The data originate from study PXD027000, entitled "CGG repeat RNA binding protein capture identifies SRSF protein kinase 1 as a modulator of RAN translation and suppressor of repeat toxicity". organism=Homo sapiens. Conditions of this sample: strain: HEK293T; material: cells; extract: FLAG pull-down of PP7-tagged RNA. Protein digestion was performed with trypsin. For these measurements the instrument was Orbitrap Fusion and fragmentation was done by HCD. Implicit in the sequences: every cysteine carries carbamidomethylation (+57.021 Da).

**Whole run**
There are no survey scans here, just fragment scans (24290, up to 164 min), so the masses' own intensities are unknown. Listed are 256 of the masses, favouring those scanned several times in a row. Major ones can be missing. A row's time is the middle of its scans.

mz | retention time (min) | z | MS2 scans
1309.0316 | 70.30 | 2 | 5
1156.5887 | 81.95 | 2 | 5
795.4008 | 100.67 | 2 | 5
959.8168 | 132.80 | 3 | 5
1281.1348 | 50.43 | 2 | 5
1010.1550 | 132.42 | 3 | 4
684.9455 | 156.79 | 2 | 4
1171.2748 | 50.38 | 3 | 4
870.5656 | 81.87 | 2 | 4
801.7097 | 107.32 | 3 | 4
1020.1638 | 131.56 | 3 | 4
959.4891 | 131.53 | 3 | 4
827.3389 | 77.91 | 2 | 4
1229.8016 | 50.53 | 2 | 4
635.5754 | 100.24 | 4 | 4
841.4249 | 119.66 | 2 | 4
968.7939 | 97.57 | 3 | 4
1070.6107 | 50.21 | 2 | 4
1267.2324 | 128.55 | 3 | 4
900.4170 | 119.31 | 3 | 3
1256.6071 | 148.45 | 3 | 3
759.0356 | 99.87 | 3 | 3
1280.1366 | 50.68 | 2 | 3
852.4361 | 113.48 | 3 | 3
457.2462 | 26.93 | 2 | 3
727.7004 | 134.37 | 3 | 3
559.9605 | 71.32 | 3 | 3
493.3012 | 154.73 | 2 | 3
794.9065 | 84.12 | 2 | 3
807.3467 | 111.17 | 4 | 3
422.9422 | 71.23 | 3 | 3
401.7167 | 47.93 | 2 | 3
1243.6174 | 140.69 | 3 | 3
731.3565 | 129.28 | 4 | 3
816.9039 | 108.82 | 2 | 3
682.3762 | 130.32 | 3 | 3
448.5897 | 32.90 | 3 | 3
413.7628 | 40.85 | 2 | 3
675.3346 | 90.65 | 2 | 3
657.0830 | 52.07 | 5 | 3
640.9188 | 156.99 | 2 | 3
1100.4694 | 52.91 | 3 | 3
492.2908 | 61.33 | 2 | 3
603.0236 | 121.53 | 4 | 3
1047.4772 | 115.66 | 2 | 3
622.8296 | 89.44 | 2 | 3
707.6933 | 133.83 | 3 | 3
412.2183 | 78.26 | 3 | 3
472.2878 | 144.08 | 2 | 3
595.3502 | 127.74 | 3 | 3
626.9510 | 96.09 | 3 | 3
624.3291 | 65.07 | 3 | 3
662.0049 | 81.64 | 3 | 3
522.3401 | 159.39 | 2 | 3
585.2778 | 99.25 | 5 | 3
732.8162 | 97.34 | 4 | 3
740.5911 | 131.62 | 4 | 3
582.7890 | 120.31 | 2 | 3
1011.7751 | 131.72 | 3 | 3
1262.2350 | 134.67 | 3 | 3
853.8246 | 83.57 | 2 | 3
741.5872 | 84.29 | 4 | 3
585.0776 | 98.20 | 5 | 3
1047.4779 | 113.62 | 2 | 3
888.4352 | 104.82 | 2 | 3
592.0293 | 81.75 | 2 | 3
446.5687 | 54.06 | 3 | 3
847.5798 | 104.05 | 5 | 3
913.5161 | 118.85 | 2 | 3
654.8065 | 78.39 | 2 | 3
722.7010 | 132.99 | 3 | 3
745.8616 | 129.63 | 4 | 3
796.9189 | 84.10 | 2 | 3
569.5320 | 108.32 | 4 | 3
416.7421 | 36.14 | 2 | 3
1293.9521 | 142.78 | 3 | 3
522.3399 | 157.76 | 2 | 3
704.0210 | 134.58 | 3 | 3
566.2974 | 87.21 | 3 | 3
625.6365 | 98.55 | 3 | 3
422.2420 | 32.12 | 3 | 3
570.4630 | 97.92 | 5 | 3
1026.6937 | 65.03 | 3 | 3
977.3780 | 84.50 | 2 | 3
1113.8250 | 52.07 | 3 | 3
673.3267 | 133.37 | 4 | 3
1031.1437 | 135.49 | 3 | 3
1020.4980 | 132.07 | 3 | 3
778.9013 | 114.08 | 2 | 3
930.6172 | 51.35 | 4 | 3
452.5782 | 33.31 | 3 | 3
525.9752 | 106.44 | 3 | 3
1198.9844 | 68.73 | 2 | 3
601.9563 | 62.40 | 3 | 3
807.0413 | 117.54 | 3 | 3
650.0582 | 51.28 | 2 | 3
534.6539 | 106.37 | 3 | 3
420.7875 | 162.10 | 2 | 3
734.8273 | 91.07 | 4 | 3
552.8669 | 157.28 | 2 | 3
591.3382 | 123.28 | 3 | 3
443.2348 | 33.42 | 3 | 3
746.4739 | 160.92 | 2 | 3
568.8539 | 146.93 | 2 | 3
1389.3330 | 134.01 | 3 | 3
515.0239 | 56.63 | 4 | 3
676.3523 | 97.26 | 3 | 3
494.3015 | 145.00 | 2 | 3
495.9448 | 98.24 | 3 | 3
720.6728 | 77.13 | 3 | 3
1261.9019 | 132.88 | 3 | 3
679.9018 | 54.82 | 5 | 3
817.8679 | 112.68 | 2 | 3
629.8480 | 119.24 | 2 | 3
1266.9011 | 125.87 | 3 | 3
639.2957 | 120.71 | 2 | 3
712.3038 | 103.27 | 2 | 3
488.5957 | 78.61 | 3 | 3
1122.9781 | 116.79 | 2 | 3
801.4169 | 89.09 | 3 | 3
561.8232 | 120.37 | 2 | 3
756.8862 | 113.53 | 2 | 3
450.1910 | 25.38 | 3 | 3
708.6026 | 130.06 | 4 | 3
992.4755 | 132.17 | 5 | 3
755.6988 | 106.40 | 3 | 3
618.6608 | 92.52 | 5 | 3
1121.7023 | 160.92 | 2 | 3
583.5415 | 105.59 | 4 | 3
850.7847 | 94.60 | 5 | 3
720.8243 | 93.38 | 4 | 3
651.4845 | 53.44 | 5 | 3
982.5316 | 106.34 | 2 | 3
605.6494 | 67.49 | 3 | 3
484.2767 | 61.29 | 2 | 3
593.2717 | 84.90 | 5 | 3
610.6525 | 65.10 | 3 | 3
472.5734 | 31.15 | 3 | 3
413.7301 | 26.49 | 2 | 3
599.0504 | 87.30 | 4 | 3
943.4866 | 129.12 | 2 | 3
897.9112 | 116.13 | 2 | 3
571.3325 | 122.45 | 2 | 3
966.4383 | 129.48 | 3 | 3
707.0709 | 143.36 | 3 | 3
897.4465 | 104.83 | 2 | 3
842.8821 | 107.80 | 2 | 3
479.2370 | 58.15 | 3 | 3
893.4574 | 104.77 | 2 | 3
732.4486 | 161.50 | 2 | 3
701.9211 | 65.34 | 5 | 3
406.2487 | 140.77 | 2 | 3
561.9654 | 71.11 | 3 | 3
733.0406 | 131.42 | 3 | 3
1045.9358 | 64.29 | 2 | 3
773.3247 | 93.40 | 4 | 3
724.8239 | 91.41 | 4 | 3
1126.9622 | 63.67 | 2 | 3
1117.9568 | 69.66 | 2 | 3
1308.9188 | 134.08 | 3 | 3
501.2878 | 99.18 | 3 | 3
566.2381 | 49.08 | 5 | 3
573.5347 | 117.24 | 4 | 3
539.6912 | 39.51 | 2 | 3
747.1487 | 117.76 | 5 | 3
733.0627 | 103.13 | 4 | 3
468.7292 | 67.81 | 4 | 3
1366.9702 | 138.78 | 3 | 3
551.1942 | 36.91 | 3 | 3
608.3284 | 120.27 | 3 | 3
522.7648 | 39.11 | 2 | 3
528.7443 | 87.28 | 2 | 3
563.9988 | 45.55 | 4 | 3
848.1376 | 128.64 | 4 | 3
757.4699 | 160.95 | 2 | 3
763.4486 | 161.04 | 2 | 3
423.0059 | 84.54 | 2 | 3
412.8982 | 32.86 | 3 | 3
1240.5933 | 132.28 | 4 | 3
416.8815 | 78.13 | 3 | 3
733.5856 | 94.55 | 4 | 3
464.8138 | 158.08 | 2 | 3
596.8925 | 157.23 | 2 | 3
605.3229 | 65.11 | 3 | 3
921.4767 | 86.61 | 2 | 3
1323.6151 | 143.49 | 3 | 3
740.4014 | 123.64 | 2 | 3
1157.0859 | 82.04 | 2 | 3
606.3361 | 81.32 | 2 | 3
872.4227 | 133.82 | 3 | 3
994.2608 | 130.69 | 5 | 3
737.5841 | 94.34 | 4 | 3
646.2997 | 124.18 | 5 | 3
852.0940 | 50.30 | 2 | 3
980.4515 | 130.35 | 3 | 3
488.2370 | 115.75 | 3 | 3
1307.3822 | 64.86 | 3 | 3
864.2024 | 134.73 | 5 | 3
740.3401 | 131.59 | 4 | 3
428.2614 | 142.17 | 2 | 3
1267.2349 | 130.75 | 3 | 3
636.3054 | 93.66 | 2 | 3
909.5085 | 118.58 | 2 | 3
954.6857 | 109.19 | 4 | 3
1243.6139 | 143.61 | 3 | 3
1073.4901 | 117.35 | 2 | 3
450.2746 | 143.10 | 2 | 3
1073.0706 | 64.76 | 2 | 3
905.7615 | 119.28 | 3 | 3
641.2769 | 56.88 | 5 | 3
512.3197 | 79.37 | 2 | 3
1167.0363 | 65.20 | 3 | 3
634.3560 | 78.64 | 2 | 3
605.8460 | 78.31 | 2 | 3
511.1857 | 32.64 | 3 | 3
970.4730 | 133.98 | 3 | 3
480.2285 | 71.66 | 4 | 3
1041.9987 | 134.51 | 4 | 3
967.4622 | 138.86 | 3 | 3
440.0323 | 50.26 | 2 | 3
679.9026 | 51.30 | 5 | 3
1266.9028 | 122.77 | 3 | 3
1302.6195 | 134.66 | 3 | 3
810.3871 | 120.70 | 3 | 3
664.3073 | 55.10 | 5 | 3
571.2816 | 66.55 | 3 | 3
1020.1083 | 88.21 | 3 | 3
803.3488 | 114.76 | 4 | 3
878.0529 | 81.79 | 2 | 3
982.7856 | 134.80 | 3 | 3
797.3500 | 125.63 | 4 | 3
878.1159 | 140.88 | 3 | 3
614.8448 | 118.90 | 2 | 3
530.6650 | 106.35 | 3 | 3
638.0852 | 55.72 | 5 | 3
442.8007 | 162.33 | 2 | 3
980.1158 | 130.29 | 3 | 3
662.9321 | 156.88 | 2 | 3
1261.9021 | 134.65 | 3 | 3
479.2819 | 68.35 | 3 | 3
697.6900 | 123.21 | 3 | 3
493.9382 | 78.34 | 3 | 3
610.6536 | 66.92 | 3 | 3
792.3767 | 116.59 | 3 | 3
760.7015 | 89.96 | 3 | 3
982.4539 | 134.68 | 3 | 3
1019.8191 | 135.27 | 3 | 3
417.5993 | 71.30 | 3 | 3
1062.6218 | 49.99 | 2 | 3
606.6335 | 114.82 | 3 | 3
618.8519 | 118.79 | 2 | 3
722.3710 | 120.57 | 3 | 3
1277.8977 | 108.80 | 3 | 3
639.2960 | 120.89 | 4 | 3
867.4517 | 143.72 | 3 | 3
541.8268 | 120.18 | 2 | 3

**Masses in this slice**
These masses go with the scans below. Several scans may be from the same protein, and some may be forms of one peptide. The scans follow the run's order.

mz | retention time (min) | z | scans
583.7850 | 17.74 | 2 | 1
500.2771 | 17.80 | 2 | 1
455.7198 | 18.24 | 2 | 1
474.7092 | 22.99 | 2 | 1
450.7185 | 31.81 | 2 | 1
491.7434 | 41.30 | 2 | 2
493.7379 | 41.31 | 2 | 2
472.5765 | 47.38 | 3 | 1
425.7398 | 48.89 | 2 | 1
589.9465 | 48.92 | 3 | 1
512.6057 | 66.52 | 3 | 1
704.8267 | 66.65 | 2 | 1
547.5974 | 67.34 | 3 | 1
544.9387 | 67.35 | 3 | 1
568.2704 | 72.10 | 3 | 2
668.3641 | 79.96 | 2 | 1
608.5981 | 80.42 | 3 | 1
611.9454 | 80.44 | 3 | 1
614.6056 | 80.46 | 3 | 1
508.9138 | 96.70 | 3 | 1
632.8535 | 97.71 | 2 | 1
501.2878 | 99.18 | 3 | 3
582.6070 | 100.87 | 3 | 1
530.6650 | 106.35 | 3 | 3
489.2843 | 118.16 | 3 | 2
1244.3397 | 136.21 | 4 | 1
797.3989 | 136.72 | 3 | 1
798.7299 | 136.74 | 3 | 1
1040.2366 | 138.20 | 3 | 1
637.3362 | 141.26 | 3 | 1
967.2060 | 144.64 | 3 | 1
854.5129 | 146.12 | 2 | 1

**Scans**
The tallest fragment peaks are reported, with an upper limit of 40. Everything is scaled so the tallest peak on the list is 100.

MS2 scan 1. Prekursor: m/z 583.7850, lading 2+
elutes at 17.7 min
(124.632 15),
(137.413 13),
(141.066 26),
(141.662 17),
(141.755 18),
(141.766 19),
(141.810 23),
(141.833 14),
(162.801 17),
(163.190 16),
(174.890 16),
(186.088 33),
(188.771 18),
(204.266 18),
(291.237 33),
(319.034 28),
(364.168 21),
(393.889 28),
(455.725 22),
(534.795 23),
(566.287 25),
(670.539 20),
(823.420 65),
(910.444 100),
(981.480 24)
Rank 1: GGAASGSDSADK[Label:13C(6)15N(2)]K[Label:13C(6)15N(2)]
ID confidence: more likely than not, 70%
Annotated peaks: 291.237 (y2 +K[Label:13C(6)15N(2)]K[Label:13C(6)15N(2)]), 823.420 (y8), 910.444 (y9 +S), 455.725 (y9++), 981.480 (y10 +A), 186.088 (b3 +GGA)

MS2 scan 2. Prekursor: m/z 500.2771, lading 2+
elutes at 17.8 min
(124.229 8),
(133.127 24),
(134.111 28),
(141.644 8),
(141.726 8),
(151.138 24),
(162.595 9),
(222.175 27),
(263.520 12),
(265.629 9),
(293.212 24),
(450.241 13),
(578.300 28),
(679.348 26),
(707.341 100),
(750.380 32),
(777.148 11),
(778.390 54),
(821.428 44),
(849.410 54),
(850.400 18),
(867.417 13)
Rank 1: R[Label:13C(6)]GTEQEAAK[Label:2H(4)]
ID confidence: almost certain, 99%
Annotated peaks: 151.138 (y1 +K[Label:2H(4)]), 222.175 (y2 +A), 293.212 (y3 +A), 679.348 (y6 +EQE), 450.241 (b4), 578.300 (b5 +Q), 707.341 (b6 +E), 849.410 (b8 +AA), 133.127 (y1-H2O), 134.111 (y1-NH3)

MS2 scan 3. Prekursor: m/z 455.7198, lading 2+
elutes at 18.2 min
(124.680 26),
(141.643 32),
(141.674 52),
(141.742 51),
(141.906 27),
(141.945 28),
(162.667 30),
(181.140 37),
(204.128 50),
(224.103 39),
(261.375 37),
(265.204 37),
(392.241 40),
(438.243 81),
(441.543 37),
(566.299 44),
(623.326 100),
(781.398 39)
Rank 1: EGTGQQER[Label:13C(6)]
ID confidence: almost certain, 99%
Annotated peaks: 181.140 (y1 +R[Label:13C(6)]), 438.243 (y3 +QE), 566.299 (y4 +Q), 623.326 (y5 +G), 781.398 (y7 +GT)

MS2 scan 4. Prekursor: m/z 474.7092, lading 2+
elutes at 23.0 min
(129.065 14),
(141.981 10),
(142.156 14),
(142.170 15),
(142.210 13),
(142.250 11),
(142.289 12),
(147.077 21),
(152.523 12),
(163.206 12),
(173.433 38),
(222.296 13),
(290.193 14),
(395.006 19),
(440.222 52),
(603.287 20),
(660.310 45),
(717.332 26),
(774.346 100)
Rank 1: SSGGGYSGDR[Label:13C(6)]
ID confidence: almost certain, 99%
Annotated peaks: 440.222 (y4), 603.287 (y5 +Y), 660.310 (y6 +G), 717.332 (y7 +G), 774.346 (y8 +G), 147.077 (a2)

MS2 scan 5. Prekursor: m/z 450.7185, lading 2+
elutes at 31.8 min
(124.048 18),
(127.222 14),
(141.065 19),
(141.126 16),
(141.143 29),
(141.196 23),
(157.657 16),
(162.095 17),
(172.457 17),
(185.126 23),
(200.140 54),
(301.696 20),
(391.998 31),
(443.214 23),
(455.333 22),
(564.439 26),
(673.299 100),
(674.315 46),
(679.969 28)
Rank 1: NLTEEER[Label:13C(6)15N(4)]
ID confidence: highly likely, 95%
Annotated peaks: 185.126 (y1 +R[Label:13C(6)15N(4)]), 443.214 (y3 +EE), 673.299 (y5 +TE), 200.140 (a2)

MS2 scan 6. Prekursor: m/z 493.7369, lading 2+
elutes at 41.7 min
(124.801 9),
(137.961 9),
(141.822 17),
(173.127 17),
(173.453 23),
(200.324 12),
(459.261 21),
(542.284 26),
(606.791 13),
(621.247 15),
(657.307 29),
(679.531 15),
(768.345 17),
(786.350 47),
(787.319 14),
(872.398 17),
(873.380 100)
Rank 1: ISEDVEER[Label:13C(6)15N(4)]
ID confidence: almost certain, 99%
Annotated peaks: 542.284 (y4), 657.307 (y5 +D), 786.350 (y6 +E), 873.380 (y7 +S), 768.345 (y6-H2O), 173.127 (a2)

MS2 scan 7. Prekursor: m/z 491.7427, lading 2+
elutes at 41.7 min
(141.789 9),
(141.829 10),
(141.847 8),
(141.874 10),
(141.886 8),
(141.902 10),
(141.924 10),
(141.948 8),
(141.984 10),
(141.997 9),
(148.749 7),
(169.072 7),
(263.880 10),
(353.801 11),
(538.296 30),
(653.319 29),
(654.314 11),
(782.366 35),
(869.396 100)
Against scan 6, this peptide measures about 3.99 Da lighter. Shifted by that mass: that scan's y4 to 538.296, y5 to 653.319, y6 to 782.366, y7 to 869.396.
Rank 1: ISEDVEER[Label:13C(6)]
ID confidence: almost certain, 99%
Annotated peaks: 538.296 (y4), 653.319 (y5 +D), 782.366 (y6 +E), 869.396 (y7 +S)

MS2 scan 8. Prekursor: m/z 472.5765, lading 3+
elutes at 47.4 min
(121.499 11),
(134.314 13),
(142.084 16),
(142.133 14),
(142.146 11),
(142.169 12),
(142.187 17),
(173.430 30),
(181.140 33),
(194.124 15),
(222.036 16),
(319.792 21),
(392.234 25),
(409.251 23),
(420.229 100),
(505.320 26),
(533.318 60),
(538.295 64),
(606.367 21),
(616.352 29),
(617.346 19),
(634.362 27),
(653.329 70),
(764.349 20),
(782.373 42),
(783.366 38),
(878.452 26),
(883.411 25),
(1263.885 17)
Rank 1: R[Label:13C(6)]AGELTEDEVER[Label:13C(6)]
ID confidence: almost certain, 99%
Annotated peaks: 181.140 (y1 +R[Label:13C(6)]), 409.251 (y3 +VE), 538.295 (y4 +E), 653.329 (y5 +D), 782.373 (y6 +E), 883.411 (y7 +T), 420.229 (b4), 533.318 (b5 +L), 634.362 (b6 +T), 764.349 (y6-H2O), 616.352 (b6-H2O), 617.346 (b6-NH3), 392.234 (a4), 505.320 (a5), 606.367 (a6)

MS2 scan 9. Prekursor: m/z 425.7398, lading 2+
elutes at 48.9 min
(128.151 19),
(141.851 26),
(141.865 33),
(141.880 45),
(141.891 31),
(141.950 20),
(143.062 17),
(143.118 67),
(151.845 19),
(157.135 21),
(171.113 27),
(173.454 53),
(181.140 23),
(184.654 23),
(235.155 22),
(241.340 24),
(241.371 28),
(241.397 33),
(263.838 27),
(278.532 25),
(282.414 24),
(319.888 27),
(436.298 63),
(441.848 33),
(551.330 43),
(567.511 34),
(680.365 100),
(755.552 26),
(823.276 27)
Rank 1: AVEDAIAR[Label:13C(6)]
ID confidence: almost certain, 99%
Annotated peaks: 181.140 (y1 +R[Label:13C(6)]), 436.298 (y4 +AIA), 551.330 (y5 +D), 680.365 (y6 +E), 171.113 (b2 +AV), 143.118 (a2)

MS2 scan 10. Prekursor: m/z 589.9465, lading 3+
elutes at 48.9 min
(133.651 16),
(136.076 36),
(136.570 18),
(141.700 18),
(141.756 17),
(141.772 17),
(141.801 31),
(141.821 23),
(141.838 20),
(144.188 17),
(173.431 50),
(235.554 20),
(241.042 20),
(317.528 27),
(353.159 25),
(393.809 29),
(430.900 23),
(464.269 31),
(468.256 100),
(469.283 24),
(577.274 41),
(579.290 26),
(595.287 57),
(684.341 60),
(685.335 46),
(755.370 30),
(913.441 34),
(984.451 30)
Rank 1: ELHNTPYGTASEPSEK[Label:13C(6)15N(2)]
ID confidence: highly likely, 90%
Annotated peaks: 468.256 (y4), 755.370 (y7 +ASE), 913.441 (y9 +GT), 595.287 (b5), 579.290 (y5-H2O), 577.274 (b5-H2O), 353.159 (int(HNT)), 136.076 (imm Y)

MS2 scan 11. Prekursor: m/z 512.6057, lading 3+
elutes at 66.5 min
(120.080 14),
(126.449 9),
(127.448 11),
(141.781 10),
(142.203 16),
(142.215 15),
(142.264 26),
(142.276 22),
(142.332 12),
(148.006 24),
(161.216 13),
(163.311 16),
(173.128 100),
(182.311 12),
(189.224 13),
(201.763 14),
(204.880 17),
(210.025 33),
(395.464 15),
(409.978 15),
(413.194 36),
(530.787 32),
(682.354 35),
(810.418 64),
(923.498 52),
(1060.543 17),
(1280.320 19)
Rank 1: SIFQHIQSAQSQR[Label:13C(6)]
ID confidence: more likely than not, 70%
Annotated peaks: 682.354 (y6), 810.418 (y7 +Q), 923.498 (y8 +I), 1060.543 (y9 +H), 530.787 (y9++), 173.128 (a2), 413.194 (int(FQH)), 120.080 (imm F)

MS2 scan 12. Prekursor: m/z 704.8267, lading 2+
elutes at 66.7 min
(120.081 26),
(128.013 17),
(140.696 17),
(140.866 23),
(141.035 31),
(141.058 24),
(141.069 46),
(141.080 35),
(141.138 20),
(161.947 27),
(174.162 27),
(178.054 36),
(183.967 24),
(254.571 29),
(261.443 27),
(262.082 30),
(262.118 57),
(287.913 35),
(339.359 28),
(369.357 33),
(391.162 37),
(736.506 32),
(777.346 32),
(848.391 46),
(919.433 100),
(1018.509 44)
Rank 1: FNEVAAQYSEDK[Label:13C(6)15N(2)]
ID confidence: highly likely, 90%
Annotated peaks: 777.346 (y6), 848.391 (y7 +A), 919.433 (y8 +A), 1018.509 (y9 +V), 262.118 (b2 +FN), 391.162 (b3 +E), 120.081 (imm F)

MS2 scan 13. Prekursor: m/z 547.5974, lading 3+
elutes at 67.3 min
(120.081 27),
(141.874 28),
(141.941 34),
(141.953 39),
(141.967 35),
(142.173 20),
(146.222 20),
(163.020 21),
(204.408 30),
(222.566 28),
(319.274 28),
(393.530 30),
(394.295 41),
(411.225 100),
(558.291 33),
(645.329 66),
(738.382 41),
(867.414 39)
Rank 1: K[Label:13C(6)15N(2)]TEELEEESFPER[Label:13C(6)15N(4)]
ID confidence: highly likely, 90%
Annotated peaks: 411.225 (y3 +PER[Label:13C(6)15N(4)]), 558.291 (y4 +F), 645.329 (y5 +S), 738.382 (b6), 867.414 (b7 +E), 120.081 (imm F)

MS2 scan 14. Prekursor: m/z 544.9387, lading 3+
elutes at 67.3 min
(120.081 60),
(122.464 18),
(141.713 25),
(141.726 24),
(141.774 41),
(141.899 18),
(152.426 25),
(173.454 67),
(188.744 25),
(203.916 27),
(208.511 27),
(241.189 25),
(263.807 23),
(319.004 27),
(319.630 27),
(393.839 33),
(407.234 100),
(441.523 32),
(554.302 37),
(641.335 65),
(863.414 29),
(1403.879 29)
Rank 1: K[Label:2H(4)]TEELEEESFPER[Label:13C(6)]
ID confidence: highly likely, 85%
Annotated peaks: 407.234 (y3 +PER[Label:13C(6)]), 554.302 (y4 +F), 641.335 (y5 +S), 863.414 (b7), 120.081 (imm F)

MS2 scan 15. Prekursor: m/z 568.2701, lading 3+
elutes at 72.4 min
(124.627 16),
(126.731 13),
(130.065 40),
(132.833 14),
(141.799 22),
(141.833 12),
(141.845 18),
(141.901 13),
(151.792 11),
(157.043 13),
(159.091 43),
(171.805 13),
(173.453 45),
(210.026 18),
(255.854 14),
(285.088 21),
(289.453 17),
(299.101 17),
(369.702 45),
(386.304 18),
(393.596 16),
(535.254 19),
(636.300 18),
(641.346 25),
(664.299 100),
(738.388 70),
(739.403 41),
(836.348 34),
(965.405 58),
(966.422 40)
Rank 1: NR[Label:13C(6)]EEEWDPEYTPK[Label:2H(4)]
ID confidence: more likely than not, 70%
Annotated peaks: 641.346 (y5), 738.388 (y6 +P), 369.702 (y6++), 535.254 (b4), 664.299 (b5 +E), 965.405 (b7 +WD), 636.300 (a5), 159.091 (imm W)

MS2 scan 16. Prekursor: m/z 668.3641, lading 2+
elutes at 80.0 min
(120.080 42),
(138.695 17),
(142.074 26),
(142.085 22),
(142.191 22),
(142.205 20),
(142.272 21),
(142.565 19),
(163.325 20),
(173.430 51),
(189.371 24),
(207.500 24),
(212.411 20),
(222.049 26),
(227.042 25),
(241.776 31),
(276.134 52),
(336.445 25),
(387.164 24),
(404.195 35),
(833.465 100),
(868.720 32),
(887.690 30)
Rank 1: FQQVPTDALANK[Label:2H(4)]
ID confidence: more likely than not, 70%
Annotated peaks: 833.465 (y8), 276.134 (b2 +FQ), 404.195 (b3 +Q), 387.164 (b3-NH3), 120.080 (imm F)

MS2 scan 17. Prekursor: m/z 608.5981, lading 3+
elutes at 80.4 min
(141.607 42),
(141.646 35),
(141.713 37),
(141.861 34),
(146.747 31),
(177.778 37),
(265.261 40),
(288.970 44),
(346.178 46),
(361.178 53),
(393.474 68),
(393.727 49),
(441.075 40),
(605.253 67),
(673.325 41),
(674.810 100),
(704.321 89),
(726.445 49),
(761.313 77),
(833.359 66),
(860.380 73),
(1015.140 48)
Rank 1: KNEEMEVMEVEDEGR
ID confidence: highly likely, 90%
Annotated peaks: 361.178 (y3 +EGR), 605.253 (y5 +ED), 704.321 (y6 +V), 833.359 (y7 +E), 761.313 (b6), 860.380 (b7 +V)

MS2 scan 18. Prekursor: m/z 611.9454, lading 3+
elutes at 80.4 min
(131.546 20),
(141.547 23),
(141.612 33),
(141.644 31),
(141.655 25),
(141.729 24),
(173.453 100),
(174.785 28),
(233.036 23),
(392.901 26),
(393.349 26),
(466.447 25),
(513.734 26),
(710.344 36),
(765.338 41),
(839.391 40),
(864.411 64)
Rank 1: K[Label:2H(4)]NEEMEVMEVEDEGR[Label:13C(6)]
ID confidence: highly likely, 85%
Annotated peaks: 710.344 (y6), 839.391 (y7 +E), 765.338 (b6), 864.411 (b7 +V)

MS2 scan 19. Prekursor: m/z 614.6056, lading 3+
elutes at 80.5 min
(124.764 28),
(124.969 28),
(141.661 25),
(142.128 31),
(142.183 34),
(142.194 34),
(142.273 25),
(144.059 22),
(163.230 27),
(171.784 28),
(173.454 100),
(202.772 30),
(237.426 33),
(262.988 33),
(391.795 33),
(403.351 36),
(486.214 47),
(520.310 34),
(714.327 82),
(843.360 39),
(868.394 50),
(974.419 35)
Rank 1: K[Label:13C(6)15N(2)]NEEMEVMEVEDEGR[Label:13C(6)15N(4)]
ID confidence: highly likely, 90%
Annotated peaks: 486.214 (y4), 714.327 (y6 +VE), 843.360 (y7 +E), 974.419 (y8 +M), 868.394 (b7)

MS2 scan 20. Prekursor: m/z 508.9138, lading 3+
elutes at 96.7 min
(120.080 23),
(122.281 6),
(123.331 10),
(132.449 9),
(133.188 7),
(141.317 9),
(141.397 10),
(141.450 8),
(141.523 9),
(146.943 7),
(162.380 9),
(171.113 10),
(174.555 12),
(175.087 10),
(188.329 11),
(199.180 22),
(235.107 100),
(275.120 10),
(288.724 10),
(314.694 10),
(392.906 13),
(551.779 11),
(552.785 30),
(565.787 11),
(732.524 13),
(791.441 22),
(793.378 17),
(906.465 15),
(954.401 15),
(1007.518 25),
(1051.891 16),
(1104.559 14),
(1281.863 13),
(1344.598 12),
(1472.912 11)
Rank 1: DFSAPTLEDHFNK[Label:2H(4)]
ID confidence: more likely than not, 75%
Annotated peaks: 793.378 (y6), 906.465 (y7 +L), 1007.518 (y8 +T), 1104.559 (y9 +P), 552.785 (y9++), 235.107 (a2), 120.080 (imm F)

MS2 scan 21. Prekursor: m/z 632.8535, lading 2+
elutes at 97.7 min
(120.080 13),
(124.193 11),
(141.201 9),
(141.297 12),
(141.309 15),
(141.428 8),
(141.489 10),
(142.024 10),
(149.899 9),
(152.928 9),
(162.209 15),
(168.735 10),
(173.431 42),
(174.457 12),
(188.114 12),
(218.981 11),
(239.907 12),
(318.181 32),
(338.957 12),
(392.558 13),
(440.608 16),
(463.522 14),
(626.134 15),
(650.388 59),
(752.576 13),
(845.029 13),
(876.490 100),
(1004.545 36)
Rank 1: LFGAPEPSTIAR[Label:13C(6)]
ID confidence: more likely than not, 80%
Annotated peaks: 650.388 (y6), 876.490 (y8 +PE), 1004.545 (y10 +GA), 318.181 (b3 +LFG), 120.080 (imm F)

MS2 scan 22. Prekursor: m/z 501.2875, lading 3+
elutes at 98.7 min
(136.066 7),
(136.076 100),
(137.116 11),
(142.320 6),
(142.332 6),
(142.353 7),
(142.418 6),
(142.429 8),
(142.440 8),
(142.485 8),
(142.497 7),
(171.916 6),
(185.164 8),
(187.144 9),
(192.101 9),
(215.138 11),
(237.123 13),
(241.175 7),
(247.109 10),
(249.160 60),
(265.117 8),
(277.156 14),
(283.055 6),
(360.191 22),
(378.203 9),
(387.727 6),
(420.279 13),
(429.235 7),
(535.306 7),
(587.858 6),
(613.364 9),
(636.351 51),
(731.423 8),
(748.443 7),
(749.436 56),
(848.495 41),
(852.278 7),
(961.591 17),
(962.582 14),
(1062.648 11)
Rank 1: YLYTLVITDK[Label:13C(6)15N(2)]EK[Label:13C(6)15N(2)]
ID confidence: almost certain, 99%
Annotated peaks: 420.279 (y3 +K[Label:13C(6)15N(2)]EK[Label:13C(6)15N(2)]), 535.306 (y4 +D), 636.351 (y5 +T), 749.436 (y6 +I), 848.495 (y7 +V), 961.591 (y8 +L), 1062.648 (y9 +T), 613.364 (y10++ +Y), 277.156 (b2 +YL), 137.116 (y1-H2O), 731.423 (y6-H2O), 249.160 (a2), 187.144 (int(TL-CO)), 215.138 (int(TL)), 237.123 (int(YT-CO)), 247.109 (int(YT-H2O)), 265.117 (int(YT)), 360.191 (int(LYT-H2O)), 378.203 (int(LYT)), 429.235 (int(VITD)), 136.076 (imm Y)

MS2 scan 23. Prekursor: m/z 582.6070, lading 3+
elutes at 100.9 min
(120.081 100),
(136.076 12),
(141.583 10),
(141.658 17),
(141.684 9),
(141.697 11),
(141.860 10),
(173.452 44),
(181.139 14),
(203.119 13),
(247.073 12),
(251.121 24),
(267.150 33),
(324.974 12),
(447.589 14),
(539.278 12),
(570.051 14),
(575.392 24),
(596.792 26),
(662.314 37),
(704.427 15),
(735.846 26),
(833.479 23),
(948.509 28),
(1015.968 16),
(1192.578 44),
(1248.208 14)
Rank 1: GAFFMDEDEEVYK[Label:2H(4)]R[Label:13C(6)]
ID confidence: almost certain, 99%
Annotated peaks: 181.139 (y1 +R[Label:13C(6)]), 575.392 (y4 +VYK[Label:2H(4)]), 833.479 (y6 +EE), 948.509 (y7 +D), 539.278 (y8++ +E), 1192.578 (y9 +D), 596.792 (y9++), 662.314 (y10++ +M), 735.846 (y11++ +F), 120.081 (imm F), 136.076 (imm Y)

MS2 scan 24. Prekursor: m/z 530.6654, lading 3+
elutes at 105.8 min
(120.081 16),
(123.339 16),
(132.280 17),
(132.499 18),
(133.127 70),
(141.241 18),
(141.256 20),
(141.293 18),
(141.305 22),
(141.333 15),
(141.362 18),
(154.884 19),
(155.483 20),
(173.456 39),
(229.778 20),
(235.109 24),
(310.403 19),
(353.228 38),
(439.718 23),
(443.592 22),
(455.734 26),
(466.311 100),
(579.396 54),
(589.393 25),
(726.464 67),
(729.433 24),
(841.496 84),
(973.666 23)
Rank 1: K[Label:2H(4)]IEEIK[Label:2H(4)]DFLLTAR[Label:13C(6)]
ID confidence: almost certain, 99%
Annotated peaks: 353.228 (y3 +TAR[Label:13C(6)]), 466.311 (y4 +L), 579.396 (y5 +L), 726.464 (y6 +F), 841.496 (y7 +D), 729.433 (y12++), 120.081 (imm F)

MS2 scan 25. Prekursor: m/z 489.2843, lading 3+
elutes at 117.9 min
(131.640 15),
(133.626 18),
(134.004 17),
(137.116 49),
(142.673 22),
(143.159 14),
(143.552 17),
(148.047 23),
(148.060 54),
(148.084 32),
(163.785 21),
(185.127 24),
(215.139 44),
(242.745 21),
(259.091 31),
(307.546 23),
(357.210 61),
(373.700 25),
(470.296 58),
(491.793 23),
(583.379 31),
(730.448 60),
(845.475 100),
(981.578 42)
Rank 1: IEEIK[Label:13C(6)15N(2)]DFLLTAR[Label:13C(6)15N(4)]
ID confidence: almost certain, 99%
Annotated peaks: 185.127 (y1 +R[Label:13C(6)15N(4)]), 357.210 (y3 +TA), 470.296 (y4 +L), 583.379 (y5 +L), 730.448 (y6 +F), 845.475 (y7 +D), 981.578 (y8 +K[Label:13C(6)15N(2)]), 215.139 (a2), 259.091 (int(EE))

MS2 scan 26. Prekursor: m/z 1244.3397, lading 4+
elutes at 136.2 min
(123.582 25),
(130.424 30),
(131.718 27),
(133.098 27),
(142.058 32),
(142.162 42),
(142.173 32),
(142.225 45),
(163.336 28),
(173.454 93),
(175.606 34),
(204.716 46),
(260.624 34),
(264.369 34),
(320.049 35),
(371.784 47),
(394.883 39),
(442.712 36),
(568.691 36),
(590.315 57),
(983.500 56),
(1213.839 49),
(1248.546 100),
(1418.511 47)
Rank 1: no peptide assigned

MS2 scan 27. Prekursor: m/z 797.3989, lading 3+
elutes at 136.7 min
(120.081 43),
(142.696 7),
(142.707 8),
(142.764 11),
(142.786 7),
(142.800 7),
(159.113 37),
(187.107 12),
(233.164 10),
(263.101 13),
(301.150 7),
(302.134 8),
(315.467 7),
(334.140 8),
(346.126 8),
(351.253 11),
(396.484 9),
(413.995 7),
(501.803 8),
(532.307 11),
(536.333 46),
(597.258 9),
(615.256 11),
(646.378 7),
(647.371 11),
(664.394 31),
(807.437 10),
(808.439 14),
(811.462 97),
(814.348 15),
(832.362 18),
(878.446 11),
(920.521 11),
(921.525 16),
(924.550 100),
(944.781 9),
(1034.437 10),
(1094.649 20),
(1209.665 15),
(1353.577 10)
Rank 1: SVDETTQAMAFDGIIFQGQSLK[Label:2H(4)]
ID confidence: almost certain, 99%
Annotated peaks: 351.253 (y3 +SLK[Label:2H(4)]), 536.333 (y5 +GQ), 664.394 (y6 +Q), 811.462 (y7 +F), 924.550 (y8 +I), 1094.649 (y10 +GI), 1209.665 (y11 +D), 187.107 (b2 +SV), 302.134 (b3 +D), 832.362 (b8), 1034.437 (b10 +MA), 1353.577 (b13 +FDG), 646.378 (y6-H2O), 647.371 (y6-NH3), 615.256 (b6-H2O), 814.348 (b8-H2O), 159.113 (a2), 263.101 (int(FD)), 301.150 (int(TQA)), 334.140 (int(AFD)), 346.126 (int(DET)), 120.081 (imm F)

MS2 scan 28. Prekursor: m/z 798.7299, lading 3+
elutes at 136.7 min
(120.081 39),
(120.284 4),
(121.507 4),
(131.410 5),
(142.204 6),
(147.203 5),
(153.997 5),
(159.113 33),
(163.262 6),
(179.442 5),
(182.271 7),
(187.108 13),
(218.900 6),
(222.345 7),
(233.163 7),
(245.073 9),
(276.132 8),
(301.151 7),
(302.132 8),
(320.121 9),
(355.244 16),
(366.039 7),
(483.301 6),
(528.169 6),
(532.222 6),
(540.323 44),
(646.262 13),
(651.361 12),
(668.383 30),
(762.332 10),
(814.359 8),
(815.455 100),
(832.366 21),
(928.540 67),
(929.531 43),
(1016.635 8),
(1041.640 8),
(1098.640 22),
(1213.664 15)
Relative to scan 27, this peptide measures about 3.99 Da heavier. Recurring here: that scan's b2, b3 and b8. Moved by the same mass: that scan's y3 to 355.244, y5 to 540.323, y6 to 668.383, y7 to 815.455, y8 to 928.540.
Rank 1: SVDETTQAMAFDGIIFQGQSLK[Label:13C(6)15N(2)]
ID confidence: almost certain, 99%
Annotated peaks: 355.244 (y3 +SLK[Label:13C(6)15N(2)]), 483.301 (y4 +Q), 540.323 (y5 +G), 668.383 (y6 +Q), 815.455 (y7 +F), 928.540 (y8 +I), 1098.640 (y10 +GI), 1213.664 (y11 +D), 187.108 (b2 +SV), 302.132 (b3 +D), 532.222 (b5 +ET), 832.366 (b8 +TQA), 651.361 (y6-NH3), 814.359 (b8-H2O), 159.113 (a2), 276.132 (int(FQ)), 301.151 (int(TQA)), 320.121 (int(FDG)), 120.081 (imm F)

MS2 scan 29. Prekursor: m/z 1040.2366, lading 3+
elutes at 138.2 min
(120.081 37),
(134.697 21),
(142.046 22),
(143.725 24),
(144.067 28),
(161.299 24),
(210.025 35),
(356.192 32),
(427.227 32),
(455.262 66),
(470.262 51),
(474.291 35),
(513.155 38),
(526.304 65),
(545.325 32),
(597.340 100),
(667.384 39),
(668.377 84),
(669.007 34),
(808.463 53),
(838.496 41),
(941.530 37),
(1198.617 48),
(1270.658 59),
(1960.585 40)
Rank 1: AVAAAAAAAVTPAAIAAATTTLAQEEPVAAPEPK[Label:2H(4)]
ID confidence: about even, 60%
Annotated peaks: 474.291 (y4), 545.325 (y5 +A), 941.530 (y9), 1198.617 (y11 +QE), 455.262 (b6), 526.304 (b7 +A), 597.340 (b8 +A), 668.377 (b9 +A)

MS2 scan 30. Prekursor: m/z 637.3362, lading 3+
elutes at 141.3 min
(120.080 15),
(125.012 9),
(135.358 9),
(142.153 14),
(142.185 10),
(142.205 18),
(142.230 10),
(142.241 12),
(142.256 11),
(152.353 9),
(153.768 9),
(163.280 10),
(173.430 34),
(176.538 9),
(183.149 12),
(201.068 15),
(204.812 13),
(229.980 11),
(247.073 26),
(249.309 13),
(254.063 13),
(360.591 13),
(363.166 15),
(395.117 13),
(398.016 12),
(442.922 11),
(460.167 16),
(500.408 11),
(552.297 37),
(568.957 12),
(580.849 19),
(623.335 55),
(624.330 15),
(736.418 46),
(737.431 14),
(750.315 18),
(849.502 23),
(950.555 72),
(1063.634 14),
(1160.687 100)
Rank 1: MDADGFLPITLIASFHR[Label:13C(6)]
ID confidence: almost certain, 99%
Annotated peaks: 552.297 (y4), 623.335 (y5 +A), 736.418 (y6 +I), 849.502 (y7 +L), 950.555 (y8 +T), 1063.634 (y9 +I), 1160.687 (y10 +P), 580.849 (y10++), 247.073 (b2 +MD), 750.315 (b7), 120.080 (imm F)

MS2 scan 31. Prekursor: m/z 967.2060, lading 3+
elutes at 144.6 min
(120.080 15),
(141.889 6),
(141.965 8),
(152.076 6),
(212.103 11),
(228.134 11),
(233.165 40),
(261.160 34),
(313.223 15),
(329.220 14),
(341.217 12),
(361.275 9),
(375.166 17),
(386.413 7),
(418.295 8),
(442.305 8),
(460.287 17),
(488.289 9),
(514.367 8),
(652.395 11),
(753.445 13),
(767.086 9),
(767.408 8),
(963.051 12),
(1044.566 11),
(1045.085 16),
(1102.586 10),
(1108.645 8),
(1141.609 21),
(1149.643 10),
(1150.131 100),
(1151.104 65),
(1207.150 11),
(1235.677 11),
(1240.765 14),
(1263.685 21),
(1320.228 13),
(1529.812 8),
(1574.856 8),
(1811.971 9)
Rank 1: LFIGGLPNYLNDDQVK[Label:2H(4)]ELLTSFGPLK[Label:2H(4)]
ID confidence: almost certain, 99%
Annotated peaks: 361.275 (y3 +PLK[Label:2H(4)]), 418.295 (y4 +G), 652.395 (y6 +SF), 753.445 (y7 +T), 1108.645 (y10 +ELL), 1240.765 (y11 +K[Label:2H(4)]), 1811.971 (y16), 963.051 (y17++ +L), 1044.566 (y18++ +Y), 1150.131 (y20++ +PN), 1263.685 (y23++ +GGL), 1320.228 (y24++ +I), 261.160 (b2 +LF), 488.289 (b5 +IGG), 1141.609 (y20-NH3++), 233.165 (a2), 460.287 (a5), 212.103 (int(PN)), 228.134 (int(LN)), 341.217 (int(IGGL)), 375.166 (int(PNY)), 120.080 (imm F)

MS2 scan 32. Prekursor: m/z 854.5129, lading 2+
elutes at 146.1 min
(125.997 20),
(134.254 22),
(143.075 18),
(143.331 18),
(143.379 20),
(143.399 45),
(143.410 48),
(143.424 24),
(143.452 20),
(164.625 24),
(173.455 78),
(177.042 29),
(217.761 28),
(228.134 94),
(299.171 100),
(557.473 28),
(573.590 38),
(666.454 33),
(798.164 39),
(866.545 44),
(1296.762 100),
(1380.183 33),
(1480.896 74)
Rank 1: VQALTTDISLIFAALK[Label:2H(4)]
ID confidence: more likely than not, 75%
Annotated peaks: 666.454 (y6), 1296.762 (y12), 1480.896 (y14 +AL), 228.134 (b2 +VQ), 299.171 (b3 +A)

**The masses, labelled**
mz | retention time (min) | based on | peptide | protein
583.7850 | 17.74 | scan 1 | GGAASGSDSADK[Label:13C(6)15N(2)]K[Label:13C(6)15N(2)] (uncertain) | PIN4, if the peptide is right
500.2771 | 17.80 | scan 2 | R[Label:13C(6)]GTEQEAAK[Label:2H(4)] | THRAP3
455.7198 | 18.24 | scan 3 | EGTGQQER[Label:13C(6)] | LARP1
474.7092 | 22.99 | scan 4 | SSGGGYSGDR[Label:13C(6)] | TAF15
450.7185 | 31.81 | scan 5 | NLTEEER[Label:13C(6)15N(4)] | MFAP1
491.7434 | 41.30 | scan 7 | ISEDVEER[Label:13C(6)] | MFAP1
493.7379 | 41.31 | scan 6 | ISEDVEER[Label:13C(6)15N(4)] | MFAP1
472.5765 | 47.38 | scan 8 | R[Label:13C(6)]AGELTEDEVER[Label:13C(6)] | RPS18
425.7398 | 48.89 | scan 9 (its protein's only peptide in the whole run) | AVEDAIAR[Label:13C(6)] | ZC3H18 (rests on one peptide)
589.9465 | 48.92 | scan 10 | ELHNTPYGTASEPSEK[Label:13C(6)15N(2)] | KCTD5
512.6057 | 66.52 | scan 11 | SIFQHIQSAQSQR[Label:13C(6)] (uncertain) | THRAP3, if the peptide is right
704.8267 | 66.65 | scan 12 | FNEVAAQYSEDK[Label:13C(6)15N(2)] | PIN4
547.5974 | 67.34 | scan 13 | K[Label:13C(6)15N(2)]TEELEEESFPER[Label:13C(6)15N(4)] | THRAP3
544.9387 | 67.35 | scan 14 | K[Label:2H(4)]TEELEEESFPER[Label:13C(6)] | THRAP3
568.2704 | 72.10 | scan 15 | NR[Label:13C(6)]EEEWDPEYTPK[Label:2H(4)] (uncertain) | THRAP3, if the peptide is right
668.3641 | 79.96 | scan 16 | FQQVPTDALANK[Label:2H(4)] (uncertain) | LARP1, if the peptide is right
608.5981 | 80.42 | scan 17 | KNEEMEVMEVEDEGR | MFAP1
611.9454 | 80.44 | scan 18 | K[Label:2H(4)]NEEMEVMEVEDEGR[Label:13C(6)] | MFAP1
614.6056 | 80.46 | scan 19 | K[Label:13C(6)15N(2)]NEEMEVMEVEDEGR[Label:13C(6)15N(4)] | MFAP1
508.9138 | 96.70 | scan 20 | DFSAPTLEDHFNK[Label:2H(4)] (uncertain) | MFAP1, if the peptide is right
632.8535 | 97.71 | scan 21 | LFGAPEPSTIAR[Label:13C(6)] (uncertain) | LARP1, if the peptide is right
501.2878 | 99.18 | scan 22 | YLYTLVITDK[Label:13C(6)15N(2)]EK[Label:13C(6)15N(2)] | RPL38
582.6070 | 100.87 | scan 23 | GAFFMDEDEEVYK[Label:2H(4)]R[Label:13C(6)] | MFAP1
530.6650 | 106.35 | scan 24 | K[Label:2H(4)]IEEIK[Label:2H(4)]DFLLTAR[Label:13C(6)] | RPL38
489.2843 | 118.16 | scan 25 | IEEIK[Label:13C(6)15N(2)]DFLLTAR[Label:13C(6)15N(4)] | RPL38
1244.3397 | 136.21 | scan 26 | not assigned | -
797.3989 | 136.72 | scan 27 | SVDETTQAMAFDGIIFQGQSLK[Label:2H(4)] | U2AF2
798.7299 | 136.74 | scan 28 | SVDETTQAMAFDGIIFQGQSLK[Label:13C(6)15N(2)] | U2AF2
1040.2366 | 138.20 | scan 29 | AVAAAAAAAVTPAAIAAATTTLAQEEPVAAPEPK[Label:2H(4)] (uncertain) | SRRM1, if the peptide is right
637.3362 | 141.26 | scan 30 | MDADGFLPITLIASFHR[Label:13C(6)] | LARP1
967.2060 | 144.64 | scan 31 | LFIGGLPNYLNDDQVK[Label:2H(4)]ELLTSFGPLK[Label:2H(4)] | U2AF2
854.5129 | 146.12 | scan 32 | VQALTTDISLIFAALK[Label:2H(4)] (uncertain) | LARP1, if the peptide is right

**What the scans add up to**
- Scans 2, 13 and 14: 2 peptides of Thyroid hormone receptor-associated protein 3 (THRAP3, Q9Y2W1). These scans cover residues 486-498 and 660-668 of its 955 residues. Scans 11 and 15 may belong here too.
- Scans 3 and 30: 2 peptides of La-related protein 1 (LARP1, Q6PKG0). These scans cover residues 66-73 and 430-446 of its 1096 residues. Scans 16, 21 and 32 may belong here too.
- Scans 5, 6, 7, 17, 18, 19 and 23: 4 peptides of Microfibrillar-associated protein 1 (MFAP1, P55081). These scans cover residues 93-100, 160-174, 309-315 and 345-358 of its 439 residues. Scan 20 may belong here too.
- Scans 22, 24 and 25: 3 peptides of Large ribosomal subunit protein eL38 (RPL38, P63173). These scans cover residues 4-16 and 41-52 of its 70 residues.
- Scans 27, 28 and 31: 2 peptides of Splicing factor U2AF 65 kDa subunit (U2AF2, P26368). These scans cover residues 204-225 and 261-286 of its 475 residues.